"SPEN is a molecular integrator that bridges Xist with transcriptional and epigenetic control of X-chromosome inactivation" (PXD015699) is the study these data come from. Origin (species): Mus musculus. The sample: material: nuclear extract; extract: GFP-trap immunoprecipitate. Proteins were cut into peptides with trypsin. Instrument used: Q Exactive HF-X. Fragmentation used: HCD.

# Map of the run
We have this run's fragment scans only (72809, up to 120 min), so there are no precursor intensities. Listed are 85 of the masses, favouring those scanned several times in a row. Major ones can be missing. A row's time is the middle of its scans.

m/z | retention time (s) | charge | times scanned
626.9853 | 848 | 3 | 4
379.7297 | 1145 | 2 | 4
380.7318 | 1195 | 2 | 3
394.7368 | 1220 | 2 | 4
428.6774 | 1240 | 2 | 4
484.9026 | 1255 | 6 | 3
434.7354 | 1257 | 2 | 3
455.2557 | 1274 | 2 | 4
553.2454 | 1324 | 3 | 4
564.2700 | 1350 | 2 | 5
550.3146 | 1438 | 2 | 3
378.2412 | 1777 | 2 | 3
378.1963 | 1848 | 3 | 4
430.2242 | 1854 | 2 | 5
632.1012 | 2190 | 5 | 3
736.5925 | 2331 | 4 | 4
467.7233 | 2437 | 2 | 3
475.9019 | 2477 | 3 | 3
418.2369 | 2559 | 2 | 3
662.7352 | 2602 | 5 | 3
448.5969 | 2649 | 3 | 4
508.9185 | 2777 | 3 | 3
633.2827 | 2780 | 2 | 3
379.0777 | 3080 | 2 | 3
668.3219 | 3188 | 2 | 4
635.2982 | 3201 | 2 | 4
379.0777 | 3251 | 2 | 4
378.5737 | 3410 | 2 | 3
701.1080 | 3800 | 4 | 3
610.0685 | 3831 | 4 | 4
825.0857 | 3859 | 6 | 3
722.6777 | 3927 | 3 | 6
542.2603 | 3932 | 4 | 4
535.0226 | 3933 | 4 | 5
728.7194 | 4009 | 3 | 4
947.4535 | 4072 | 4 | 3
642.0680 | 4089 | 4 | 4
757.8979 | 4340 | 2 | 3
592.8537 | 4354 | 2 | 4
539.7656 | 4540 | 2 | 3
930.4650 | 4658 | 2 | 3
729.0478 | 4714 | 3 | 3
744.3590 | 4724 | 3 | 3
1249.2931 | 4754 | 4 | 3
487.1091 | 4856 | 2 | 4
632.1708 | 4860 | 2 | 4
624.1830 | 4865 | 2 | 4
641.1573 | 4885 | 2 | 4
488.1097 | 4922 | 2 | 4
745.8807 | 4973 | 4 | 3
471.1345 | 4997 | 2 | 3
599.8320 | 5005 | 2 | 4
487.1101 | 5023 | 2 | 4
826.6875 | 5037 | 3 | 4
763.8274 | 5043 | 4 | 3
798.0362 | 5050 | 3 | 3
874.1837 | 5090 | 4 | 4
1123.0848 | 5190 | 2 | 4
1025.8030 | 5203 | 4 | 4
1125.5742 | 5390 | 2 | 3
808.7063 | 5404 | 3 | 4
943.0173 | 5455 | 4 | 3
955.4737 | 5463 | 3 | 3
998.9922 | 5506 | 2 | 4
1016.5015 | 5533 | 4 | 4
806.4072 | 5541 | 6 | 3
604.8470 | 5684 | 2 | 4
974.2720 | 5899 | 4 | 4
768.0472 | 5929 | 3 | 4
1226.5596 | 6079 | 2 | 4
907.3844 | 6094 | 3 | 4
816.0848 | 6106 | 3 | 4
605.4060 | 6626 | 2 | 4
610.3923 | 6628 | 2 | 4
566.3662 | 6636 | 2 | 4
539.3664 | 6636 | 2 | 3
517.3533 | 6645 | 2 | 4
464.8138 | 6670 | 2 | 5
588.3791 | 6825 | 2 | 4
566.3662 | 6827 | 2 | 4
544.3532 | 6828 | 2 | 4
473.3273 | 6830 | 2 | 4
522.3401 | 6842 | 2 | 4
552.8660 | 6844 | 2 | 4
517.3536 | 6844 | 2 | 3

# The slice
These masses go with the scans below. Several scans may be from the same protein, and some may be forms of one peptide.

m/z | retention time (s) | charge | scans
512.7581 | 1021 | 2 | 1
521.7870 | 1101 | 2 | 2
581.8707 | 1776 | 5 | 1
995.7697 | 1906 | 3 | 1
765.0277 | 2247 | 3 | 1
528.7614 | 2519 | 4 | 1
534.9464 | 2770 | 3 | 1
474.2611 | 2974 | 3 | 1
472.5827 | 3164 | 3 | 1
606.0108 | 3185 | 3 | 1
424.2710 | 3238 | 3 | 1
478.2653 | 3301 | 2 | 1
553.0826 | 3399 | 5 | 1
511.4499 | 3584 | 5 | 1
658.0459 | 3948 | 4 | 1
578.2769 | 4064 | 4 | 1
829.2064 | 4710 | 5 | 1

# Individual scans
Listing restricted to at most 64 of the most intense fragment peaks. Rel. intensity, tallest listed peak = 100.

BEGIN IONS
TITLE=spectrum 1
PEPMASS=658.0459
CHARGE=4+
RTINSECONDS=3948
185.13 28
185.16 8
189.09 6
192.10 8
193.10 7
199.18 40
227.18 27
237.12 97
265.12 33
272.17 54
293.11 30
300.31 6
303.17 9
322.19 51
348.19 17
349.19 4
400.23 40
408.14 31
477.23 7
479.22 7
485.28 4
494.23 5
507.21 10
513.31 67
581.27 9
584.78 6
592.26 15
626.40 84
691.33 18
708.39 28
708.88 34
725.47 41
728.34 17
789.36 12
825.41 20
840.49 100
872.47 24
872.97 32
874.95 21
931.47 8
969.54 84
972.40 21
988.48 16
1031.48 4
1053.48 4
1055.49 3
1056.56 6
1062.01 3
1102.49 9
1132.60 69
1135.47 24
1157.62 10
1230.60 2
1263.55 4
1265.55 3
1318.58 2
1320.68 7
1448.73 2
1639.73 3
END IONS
Putative peptide: TYSTDWHVVNYKYEDFSGDFR
Est. probability: 99%
Protein: Dedicator of cytokinesis protein 11 (Dock11, A2AF47)
Marked peaks:
237.12 → a2
322.19 → y2
265.12 → b2
1135.47 → y9
972.40 → y8
728.34 → y6
581.27 → y5
494.23 → y4
1263.55 → y10
1031.48 → y16^2
1639.73 → y13
Likely interfering peptide: ALYEDVILQPR, charge 2, m/z 658.86; its peaks: b2 185.13, y2 272.17, b3 348.19, y3 400.23, b4 477.23, y4 513.31, b5 592.26, y5 626.40, b6 691.33, y6 725.47, y7 840.49, y8 969.54, y9 1132.60

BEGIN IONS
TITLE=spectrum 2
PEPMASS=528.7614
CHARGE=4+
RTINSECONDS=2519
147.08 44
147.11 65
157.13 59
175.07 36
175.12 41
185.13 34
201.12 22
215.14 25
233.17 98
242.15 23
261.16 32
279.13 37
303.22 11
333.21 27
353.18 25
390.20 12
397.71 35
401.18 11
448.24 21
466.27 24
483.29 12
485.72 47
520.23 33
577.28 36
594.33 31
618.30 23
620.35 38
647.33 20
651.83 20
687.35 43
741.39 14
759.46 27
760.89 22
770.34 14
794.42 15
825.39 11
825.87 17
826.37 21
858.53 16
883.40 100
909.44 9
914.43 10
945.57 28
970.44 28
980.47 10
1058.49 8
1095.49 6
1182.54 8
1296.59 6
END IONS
Putative peptide: FLALQDKNSDADFKENEK
Est. probability: 99%
Protein: E3 SUMO-protein ligase NSE2 (Nsmce2, Q91VT1)
Marked peaks:
233.17 → a2
147.11 → y1
397.71 → y6^2
261.16 → b2
826.37 → y14-17^2 isotope
647.33 → y5
825.87 → y14-17^2
794.42 → y6
770.34 → y13^2
390.20 → y3
980.47 → y8
909.44 → y7
1182.54 → y10
1095.49 → y9
1296.59 → y11

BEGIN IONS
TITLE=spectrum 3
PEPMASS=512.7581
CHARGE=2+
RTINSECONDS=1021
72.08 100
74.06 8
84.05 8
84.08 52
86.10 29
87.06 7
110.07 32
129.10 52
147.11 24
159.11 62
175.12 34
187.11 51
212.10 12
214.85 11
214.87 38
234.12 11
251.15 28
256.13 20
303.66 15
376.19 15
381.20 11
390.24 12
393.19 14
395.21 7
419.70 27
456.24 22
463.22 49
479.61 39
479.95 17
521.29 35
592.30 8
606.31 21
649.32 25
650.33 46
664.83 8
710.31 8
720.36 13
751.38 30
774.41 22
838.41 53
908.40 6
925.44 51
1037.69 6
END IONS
Putative peptide: VSSTEMSRK
Est. probability: 99%
Protein: Protein MCM10 homolog (Mcm10, Q0VBD2)
Marked peaks:
72.08 → immonium V
159.11 → a2
838.41 → y7
84.08 → immonium K-17
129.10 → y1-18
187.11 → b2
925.44 → y8
463.22 → y8^2
650.33 → y5
521.29 → y4
751.38 → y6
419.70 → y7^2
147.11 → y1
256.13 → b3-18
376.19 → y6^2
390.24 → y3
84.05 → immonium E-18
74.06 → immonium T

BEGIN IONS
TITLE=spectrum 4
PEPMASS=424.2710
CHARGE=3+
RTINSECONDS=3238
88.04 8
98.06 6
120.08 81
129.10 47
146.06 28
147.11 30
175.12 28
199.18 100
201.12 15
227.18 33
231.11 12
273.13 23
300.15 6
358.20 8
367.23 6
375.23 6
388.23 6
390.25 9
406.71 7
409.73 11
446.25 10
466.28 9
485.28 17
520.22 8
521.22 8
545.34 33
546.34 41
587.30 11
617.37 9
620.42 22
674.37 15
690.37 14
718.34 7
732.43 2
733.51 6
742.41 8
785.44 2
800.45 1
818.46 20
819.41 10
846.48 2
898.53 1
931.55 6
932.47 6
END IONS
Putative peptide: ILLIKDESVLK
Est. probability: 99%
Protein: Zinc finger, C3H1-type containing (Zfc3h1, B2RT41)
Marked peaks:
199.18 → a2
129.10 → y1-18
227.18 → b2
147.11 → y1
818.46 → y7
690.37 → y6
409.73 → y7^2
466.28 → y8^2
88.04 → immonium D
931.55 → y8
800.45 → y7-18

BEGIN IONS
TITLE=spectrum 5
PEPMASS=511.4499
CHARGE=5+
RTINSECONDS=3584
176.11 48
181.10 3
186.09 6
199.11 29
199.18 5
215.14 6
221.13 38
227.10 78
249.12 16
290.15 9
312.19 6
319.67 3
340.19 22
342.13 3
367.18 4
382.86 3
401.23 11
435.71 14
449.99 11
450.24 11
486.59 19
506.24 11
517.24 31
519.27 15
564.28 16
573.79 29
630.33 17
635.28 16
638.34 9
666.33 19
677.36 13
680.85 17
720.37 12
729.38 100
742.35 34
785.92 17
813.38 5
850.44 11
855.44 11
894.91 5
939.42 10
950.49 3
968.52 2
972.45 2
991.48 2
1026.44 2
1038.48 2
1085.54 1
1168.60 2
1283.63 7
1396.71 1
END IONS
Putative peptide: SRGFAFVYFERIDDSKEAMER
Est. probability: 90%
Protein: Transformer-2 protein homolog alpha (Tra2a, Q6PFR5)
Marked peaks:
666.33 → b6
635.28 → y5
519.27 → b5
506.24 → y4
638.34 → a6
813.38 → y13^2
894.91 → y14^2

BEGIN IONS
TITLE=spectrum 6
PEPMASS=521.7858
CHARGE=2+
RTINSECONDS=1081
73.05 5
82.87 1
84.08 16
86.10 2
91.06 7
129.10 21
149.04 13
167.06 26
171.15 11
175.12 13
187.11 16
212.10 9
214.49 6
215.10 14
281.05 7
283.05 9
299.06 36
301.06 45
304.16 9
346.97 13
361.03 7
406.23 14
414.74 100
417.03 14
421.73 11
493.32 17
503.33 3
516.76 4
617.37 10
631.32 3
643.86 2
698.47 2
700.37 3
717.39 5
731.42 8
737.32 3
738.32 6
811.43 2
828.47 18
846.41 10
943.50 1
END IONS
Putative peptide: VDPNNTVRK
Est. probability: 99%
Protein: Protein MCM10 homolog (Mcm10, Q0VBD2)
Marked peaks:
414.74 → y7^2
129.10 → y1-18
828.47 → y7
84.08 → immonium K-17
187.11 → a2
215.10 → b2
406.23 → y7-17^2
617.37 → y5
731.42 → y6
503.33 → y4
811.43 → y7-17
943.50 → y8

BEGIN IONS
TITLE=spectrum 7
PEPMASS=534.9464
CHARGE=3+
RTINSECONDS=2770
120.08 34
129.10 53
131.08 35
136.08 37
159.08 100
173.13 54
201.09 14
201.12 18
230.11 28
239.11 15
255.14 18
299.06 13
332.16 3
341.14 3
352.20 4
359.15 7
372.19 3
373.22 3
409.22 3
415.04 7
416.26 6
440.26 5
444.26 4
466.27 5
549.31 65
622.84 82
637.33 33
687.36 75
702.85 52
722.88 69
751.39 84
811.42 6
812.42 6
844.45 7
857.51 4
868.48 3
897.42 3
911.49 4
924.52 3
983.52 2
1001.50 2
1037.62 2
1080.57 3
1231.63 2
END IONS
Putative peptide: TGAEFPRLEGTATPR
Est. probability: 99%
Protein: Protein MCM10 homolog (Mcm10, Q0VBD2)
Marked peaks:
159.08 → b2
751.39 → y14^2
622.84 → y11^2
687.36 → y12^2
722.88 → y13^2
549.31 → y10^2
131.08 → a2
120.08 → immonium F
230.11 → b3
255.14 → y2-17
201.09 → AE internal
359.15 → b4
844.45 → y8
444.26 → y4
341.14 → b4-18
373.22 → y3
1080.57 → y10-17
983.52 → y9-17
1001.50 → b9

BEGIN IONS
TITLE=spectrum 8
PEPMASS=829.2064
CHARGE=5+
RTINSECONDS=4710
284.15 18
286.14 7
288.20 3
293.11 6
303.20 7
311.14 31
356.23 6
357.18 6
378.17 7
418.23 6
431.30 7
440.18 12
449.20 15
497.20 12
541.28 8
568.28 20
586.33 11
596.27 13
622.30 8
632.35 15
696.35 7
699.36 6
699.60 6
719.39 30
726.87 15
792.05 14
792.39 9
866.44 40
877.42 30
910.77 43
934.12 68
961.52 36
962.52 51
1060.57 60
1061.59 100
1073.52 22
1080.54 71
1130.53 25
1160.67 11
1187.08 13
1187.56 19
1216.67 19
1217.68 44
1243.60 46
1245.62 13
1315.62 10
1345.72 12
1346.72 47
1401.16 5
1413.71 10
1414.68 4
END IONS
Putative peptide: KNIFESFVDYVAVEQLDGDNKYDAGEHGLQEAEKGVK
Est. probability: 90%
Protein: Ubiquitin carboxyl-terminal hydrolase 7 (Usp7, Q6A4J8)
Marked peaks:
1080.54 → b9
934.12 → y26^3
1243.60 → b10
866.44 → b7
719.39 → b6
877.42 → y24^3
1130.53 → y21^2
632.35 → b5
726.87 → y14^2
449.20 → SFVD internal
1187.08 → y22^2
1413.71 → b12
1315.62 → y24^2
622.30 → b10^2
378.17 → VDY internal
431.30 → y4
286.14 → LDG internal
303.20 → y3
357.18 → VEQ internal
356.23 → b3
1401.16 → b25-17^2
Likely interfering peptide: FYEGVVELSLTAAEK, charge 2, m/z 828.43; its peaks: b2 311.14, y4 418.23, b3 440.18, y9 961.52, y12 1216.67, y13 1345.72

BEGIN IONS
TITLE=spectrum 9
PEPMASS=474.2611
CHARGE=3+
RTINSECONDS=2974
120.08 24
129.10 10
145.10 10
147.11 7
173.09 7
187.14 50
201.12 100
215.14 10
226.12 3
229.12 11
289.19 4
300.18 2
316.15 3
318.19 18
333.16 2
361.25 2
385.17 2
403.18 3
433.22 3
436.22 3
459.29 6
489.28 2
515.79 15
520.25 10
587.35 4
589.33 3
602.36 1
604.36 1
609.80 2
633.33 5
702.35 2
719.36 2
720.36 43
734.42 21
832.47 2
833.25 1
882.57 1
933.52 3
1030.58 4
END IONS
Putative peptide: ATAFPTEVKDLTK
Est. probability: 99%
Protein: Dedicator of cytokinesis protein 11 (Dock11, A2AF47)
Marked peaks:
120.08 → immonium F
515.79 → y9^2
129.10 → y1-18
145.10 → a2
173.09 → b2
147.11 → y1
1030.58 → y9
589.33 → y10^2
226.12 → b3-18
933.52 → y8
361.25 → y3
832.47 → y7
604.36 → y5

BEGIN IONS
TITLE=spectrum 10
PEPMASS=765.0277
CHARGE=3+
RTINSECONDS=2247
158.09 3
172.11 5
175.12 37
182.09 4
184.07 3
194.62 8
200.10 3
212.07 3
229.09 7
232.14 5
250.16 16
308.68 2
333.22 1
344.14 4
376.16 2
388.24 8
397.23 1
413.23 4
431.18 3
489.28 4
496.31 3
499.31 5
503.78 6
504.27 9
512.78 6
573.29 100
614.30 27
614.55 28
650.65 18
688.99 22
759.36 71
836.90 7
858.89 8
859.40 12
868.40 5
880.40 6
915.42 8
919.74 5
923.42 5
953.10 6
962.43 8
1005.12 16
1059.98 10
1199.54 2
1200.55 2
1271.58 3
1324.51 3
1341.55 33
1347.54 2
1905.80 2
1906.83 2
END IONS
Putative peptide: IDDSKEAMERANGMELDGRR
Est. probability: 80%
Not ruled out: something else (confidence 20%)
Protein: Transformer-2 protein homolog alpha (Tra2a, Q6PFR5), if the peptide is right
Marked peaks:
759.36 → b7
175.12 → y1
688.99 → y18^3
650.65 → y17^3
859.40 → y15-18^2 isotope
1059.98 → b19^2
194.62 → y3^2
858.89 → y15-18^2
388.24 → y3
344.14 → b3
431.18 → b4
158.09 → y1-17
308.68 → y5^2

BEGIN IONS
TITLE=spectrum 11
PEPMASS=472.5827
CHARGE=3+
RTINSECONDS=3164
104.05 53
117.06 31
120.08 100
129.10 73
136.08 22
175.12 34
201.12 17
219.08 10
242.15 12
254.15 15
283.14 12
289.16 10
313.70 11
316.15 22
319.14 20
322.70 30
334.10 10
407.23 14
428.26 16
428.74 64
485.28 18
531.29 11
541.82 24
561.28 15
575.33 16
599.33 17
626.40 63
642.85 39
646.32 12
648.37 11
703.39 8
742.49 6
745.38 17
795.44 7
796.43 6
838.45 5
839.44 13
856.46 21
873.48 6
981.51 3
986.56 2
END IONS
Putative peptide: MSDLIPDEALRR
Est. probability: 99%
Protein: E3 SUMO-protein ligase NSE2 (Nsmce2, Q91VT1)
Marked peaks:
428.74 → y7^2
104.05 → immonium M
642.85 → y11^2
175.12 → y1
322.70 → y5^2
541.82 → y9^2
316.15 → SDL internal
856.46 → y7
485.28 → y8^2
599.33 → y10^2
839.44 → y7-17
334.10 → b3
219.08 → b2
838.45 → y7-18

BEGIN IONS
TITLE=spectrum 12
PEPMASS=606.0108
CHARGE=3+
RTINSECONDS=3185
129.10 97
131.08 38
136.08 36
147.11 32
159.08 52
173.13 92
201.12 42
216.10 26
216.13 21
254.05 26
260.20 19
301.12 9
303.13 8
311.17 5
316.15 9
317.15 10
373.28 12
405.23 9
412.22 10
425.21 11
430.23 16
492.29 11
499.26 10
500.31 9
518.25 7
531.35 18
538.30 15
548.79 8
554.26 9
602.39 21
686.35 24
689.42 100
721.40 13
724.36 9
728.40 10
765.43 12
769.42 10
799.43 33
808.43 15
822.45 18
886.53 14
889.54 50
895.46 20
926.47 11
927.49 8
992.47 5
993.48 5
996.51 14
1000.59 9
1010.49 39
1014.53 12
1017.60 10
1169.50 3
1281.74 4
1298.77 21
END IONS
Putative peptide: ASGSSKPAIQSISASALLK
Est. probability: 99%
Protein: Protein MCM10 homolog (Mcm10, Q0VBD2)
Marked peaks:
689.42 → y7
129.10 → y1-18
159.08 → b2
889.54 → y9
131.08 → a2
799.43 → b9
147.11 → y1
216.10 → b3
686.35 → b8
602.39 → y6
1298.77 → y13
216.13 → SK internal
260.20 → y2
531.35 → y5
996.51 → b11-18
373.28 → y3
1014.53 → b11
1017.60 → y10
499.26 → b11-17^2
317.15 → SASA internal
927.49 → b10
303.13 → b4
518.25 → b6
1281.74 → y13-17
Likely interfering peptide: SLDSSAFQISR, charge 2, m/z 605.81; its peaks: b2 201.12, b3 316.15, y6 721.40, y7 808.43, y8 895.46, y9 1010.49

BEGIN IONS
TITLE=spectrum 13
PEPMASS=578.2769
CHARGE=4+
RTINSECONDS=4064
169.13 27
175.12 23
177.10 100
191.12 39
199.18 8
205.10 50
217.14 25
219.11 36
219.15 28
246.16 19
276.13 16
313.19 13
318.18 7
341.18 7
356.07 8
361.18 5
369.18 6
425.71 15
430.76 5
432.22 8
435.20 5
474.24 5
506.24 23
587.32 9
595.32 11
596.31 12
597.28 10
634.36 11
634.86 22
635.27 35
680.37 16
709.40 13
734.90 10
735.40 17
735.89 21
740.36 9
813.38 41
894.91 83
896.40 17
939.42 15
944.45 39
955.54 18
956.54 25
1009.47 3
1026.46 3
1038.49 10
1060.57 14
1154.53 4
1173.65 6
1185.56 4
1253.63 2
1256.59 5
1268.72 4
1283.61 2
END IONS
Compared with scan 5, the neutral mass is about 243.13 Da lighter. The peaks in common include that scan's y4, y13^2 and y14^2. Moved by the same mass: that scan's b5 to 276.13 (b3 here).
Putative peptide: GFAFVYFERIDDSKEAMER
Est. probability: 99%
Protein: Transformer-2 protein homolog alpha (Tra2a, Q6PFR5)
Marked peaks:
177.10 → a2
894.91 → y14^2
205.10 → b2
813.38 → y13^2
191.12 → FA-28 internal
944.45 → y15^2
219.11 → FA internal
506.24 → y4
175.12 → y1
276.13 → b3
425.71 → y7^2
597.28 → y10^2
318.18 → AFV internal
435.20 → y3
1009.47 → y16-17^2

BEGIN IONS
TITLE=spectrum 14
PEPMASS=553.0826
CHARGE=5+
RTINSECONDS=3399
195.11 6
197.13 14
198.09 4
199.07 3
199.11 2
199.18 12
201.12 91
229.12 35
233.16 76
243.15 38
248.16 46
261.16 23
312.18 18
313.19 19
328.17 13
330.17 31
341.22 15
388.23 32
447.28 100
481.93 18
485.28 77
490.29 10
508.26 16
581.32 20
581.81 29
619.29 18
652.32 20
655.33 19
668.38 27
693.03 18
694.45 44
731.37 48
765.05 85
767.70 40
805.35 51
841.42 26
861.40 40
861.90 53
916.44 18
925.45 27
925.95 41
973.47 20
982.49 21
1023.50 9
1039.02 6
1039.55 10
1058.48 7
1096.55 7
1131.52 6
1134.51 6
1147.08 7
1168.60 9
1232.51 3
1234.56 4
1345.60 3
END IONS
Putative peptide: FLALQDKNSDADFKENEKFVQFK
Est. probability: 90%
Protein: E3 SUMO-protein ligase NSE2 (Nsmce2, Q91VT1)
Marked peaks:
233.16 → a2
243.15 → b2-18
668.38 → y5
261.16 → b2
973.47 → y16^2
313.19 → ALQ internal
916.44 → y15^2
481.93 → y11^3
1039.55 → y8
1168.60 → y9

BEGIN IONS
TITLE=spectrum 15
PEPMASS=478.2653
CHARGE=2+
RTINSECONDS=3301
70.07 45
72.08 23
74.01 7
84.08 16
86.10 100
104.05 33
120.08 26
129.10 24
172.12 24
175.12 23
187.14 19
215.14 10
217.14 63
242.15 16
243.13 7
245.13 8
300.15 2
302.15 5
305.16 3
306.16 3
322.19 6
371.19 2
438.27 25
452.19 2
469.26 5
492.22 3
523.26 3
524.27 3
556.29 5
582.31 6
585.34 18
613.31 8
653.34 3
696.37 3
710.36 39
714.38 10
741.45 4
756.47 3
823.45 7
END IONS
Putative peptide: IEQELPAR
Est. probability: 40%
Not ruled out: something else (confidence 60%)
Protein: Neuronal pentraxin receptor (Nptxr, Q99J85), if the peptide is right
Marked peaks:
86.10 → immonium L/I
70.07 → immonium P
710.36 → b6
175.12 → y1
585.34 → y5
215.14 → a2
613.31 → b5
243.13 → b2
469.26 → precursor-18^2
696.37 → y6-17
371.19 → b3
Likely interfering peptide: MLGALYMR, charge 2, m/z 477.75; its peaks: b2 245.13, b3 302.15, y2 306.16, y4 582.31, y5 653.34, y7 823.45

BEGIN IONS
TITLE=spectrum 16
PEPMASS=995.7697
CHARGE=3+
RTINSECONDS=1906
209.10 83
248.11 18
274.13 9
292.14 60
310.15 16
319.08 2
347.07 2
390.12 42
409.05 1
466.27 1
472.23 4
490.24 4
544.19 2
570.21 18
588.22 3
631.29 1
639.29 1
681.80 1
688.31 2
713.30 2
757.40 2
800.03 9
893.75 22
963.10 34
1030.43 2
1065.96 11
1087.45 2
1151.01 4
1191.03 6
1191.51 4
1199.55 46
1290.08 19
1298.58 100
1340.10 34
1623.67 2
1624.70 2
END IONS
Putative peptide: AHT(+79.97)PTPGIYMGRPTHSGGGGGGGGGGGGGGGGGGR
Est. probability: 80%
Not ruled out: AHTPT(+79.97)PGIYMGRPTHSGGGGGGGGGGGGGGGGGGR (confidence 10%)
The peaks do not settle the modification site.
Protein: a variant or close relative of Transformer-2 protein homolog alpha (Tra2a, Q6PFR5)
Marked peaks (top candidate):
1298.58 → y32^2
209.10 → b2
292.14 → b3-98
1199.55 → y30^2
390.12 → b3
963.10 → precursor-98^3
1340.10 → y33-98^2
1290.08 → y32-17^2
570.21 → b5-18
1065.96 → y27^2
1191.03 → y30-17^2
490.24 → b5-98
1151.01 → y29^2
588.22 → b5
1030.43 → y16
1623.67 → y23
1087.45 → y17
713.30 → y21^2
757.40 → b8-98
688.31 → y10
631.29 → y9
681.80 → b12^2

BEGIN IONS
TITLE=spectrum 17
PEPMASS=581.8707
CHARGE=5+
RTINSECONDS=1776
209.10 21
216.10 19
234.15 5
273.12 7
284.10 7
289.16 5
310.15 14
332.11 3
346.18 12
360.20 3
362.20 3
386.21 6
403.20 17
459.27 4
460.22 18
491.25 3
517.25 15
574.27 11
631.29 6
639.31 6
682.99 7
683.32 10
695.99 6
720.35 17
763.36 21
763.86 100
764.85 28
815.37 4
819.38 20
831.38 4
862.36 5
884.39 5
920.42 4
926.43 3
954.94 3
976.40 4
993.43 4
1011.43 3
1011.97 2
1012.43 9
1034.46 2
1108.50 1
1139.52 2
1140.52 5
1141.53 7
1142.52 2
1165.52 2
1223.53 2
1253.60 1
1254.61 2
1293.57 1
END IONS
Putative peptide: AHTPTPGIYMGRPTHSGGGGGGGGGGGGGGGGGGR
Est. probability: 90%
Protein: a variant or close relative of Transformer-2 protein homolog alpha (Tra2a, Q6PFR5)
Marked peaks:
209.10 → b2
460.22 → y6
403.20 → y5
517.25 → y7
310.15 → b3
346.18 → y4
574.27 → y8
683.32 → b22^3 isotope
682.99 → b22^3
631.29 → y9
289.16 → y3
Likely interfering peptide: SQSGQIKEEDFEQSK, charge 3, m/z 580.61; its peaks: b2 216.10, y2 234.15, y3 362.20, y4 491.25, y8 1011.43, y9 1139.52

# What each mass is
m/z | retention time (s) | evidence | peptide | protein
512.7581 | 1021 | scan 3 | VSSTEMSRK | Mcm10
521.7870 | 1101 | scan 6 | VDPNNTVRK | Mcm10
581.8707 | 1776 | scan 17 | AHTPTPGIYMGRPTHSGGGGGGGGGGGGGGGGGGR | a variant or close relative of Tra2a
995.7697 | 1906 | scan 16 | AHT(+79.97)PTPGIYMGRPTHSGGGGGGGGGGGGGGGGGGR (site uncertain) | a variant or close relative of Tra2a
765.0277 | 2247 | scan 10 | IDDSKEAMERANGMELDGRR (uncertain) | Tra2a, if the peptide is right
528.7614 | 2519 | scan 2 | FLALQDKNSDADFKENEK | Nsmce2
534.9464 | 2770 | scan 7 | TGAEFPRLEGTATPR | Mcm10
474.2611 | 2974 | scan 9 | ATAFPTEVKDLTK | Dock11
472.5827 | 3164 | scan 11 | MSDLIPDEALRR | Nsmce2
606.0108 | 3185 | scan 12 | ASGSSKPAIQSISASALLK | Mcm10
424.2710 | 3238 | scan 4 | ILLIKDESVLK | Zfc3h1
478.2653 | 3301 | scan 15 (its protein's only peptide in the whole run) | IEQELPAR (only a guess) | Nptxr, if the peptide is right (rests on one peptide)
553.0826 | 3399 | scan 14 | FLALQDKNSDADFKENEKFVQFK | Nsmce2
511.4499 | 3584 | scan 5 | SRGFAFVYFERIDDSKEAMER | Tra2a
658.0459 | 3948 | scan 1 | TYSTDWHVVNYKYEDFSGDFR | Dock11
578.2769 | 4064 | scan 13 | GFAFVYFERIDDSKEAMER | Tra2a
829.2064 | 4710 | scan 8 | KNIFESFVDYVAVEQLDGDNKYDAGEHGLQEAEKGVK | Usp7

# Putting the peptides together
- Scans 1 and 9: 2 peptides of Dedicator of cytokinesis protein 11 (Dock11, A2AF47). These scans cover residues 107-127 and 1566-1578 of its 2073 residues.
- Scans 2, 11 and 14: 3 peptides of E3 SUMO-protein ligase NSE2 (Nsmce2, Q91VT1). These scans cover residues 108-130 and 222-233 of its 247 residues.
- Scans 3, 6, 7 and 12: 4 peptides of Protein MCM10 homolog (Mcm10, Q0VBD2). These scans cover residues 276-284, 557-575, 622-636 and 688-696 of its 885 residues.
- Scans 5, 13, 16 and 17: 3 peptides of Transformer-2 protein homolog alpha (Tra2a, Q6PFR5) or of its close relatives. Scan 10 may belong here too.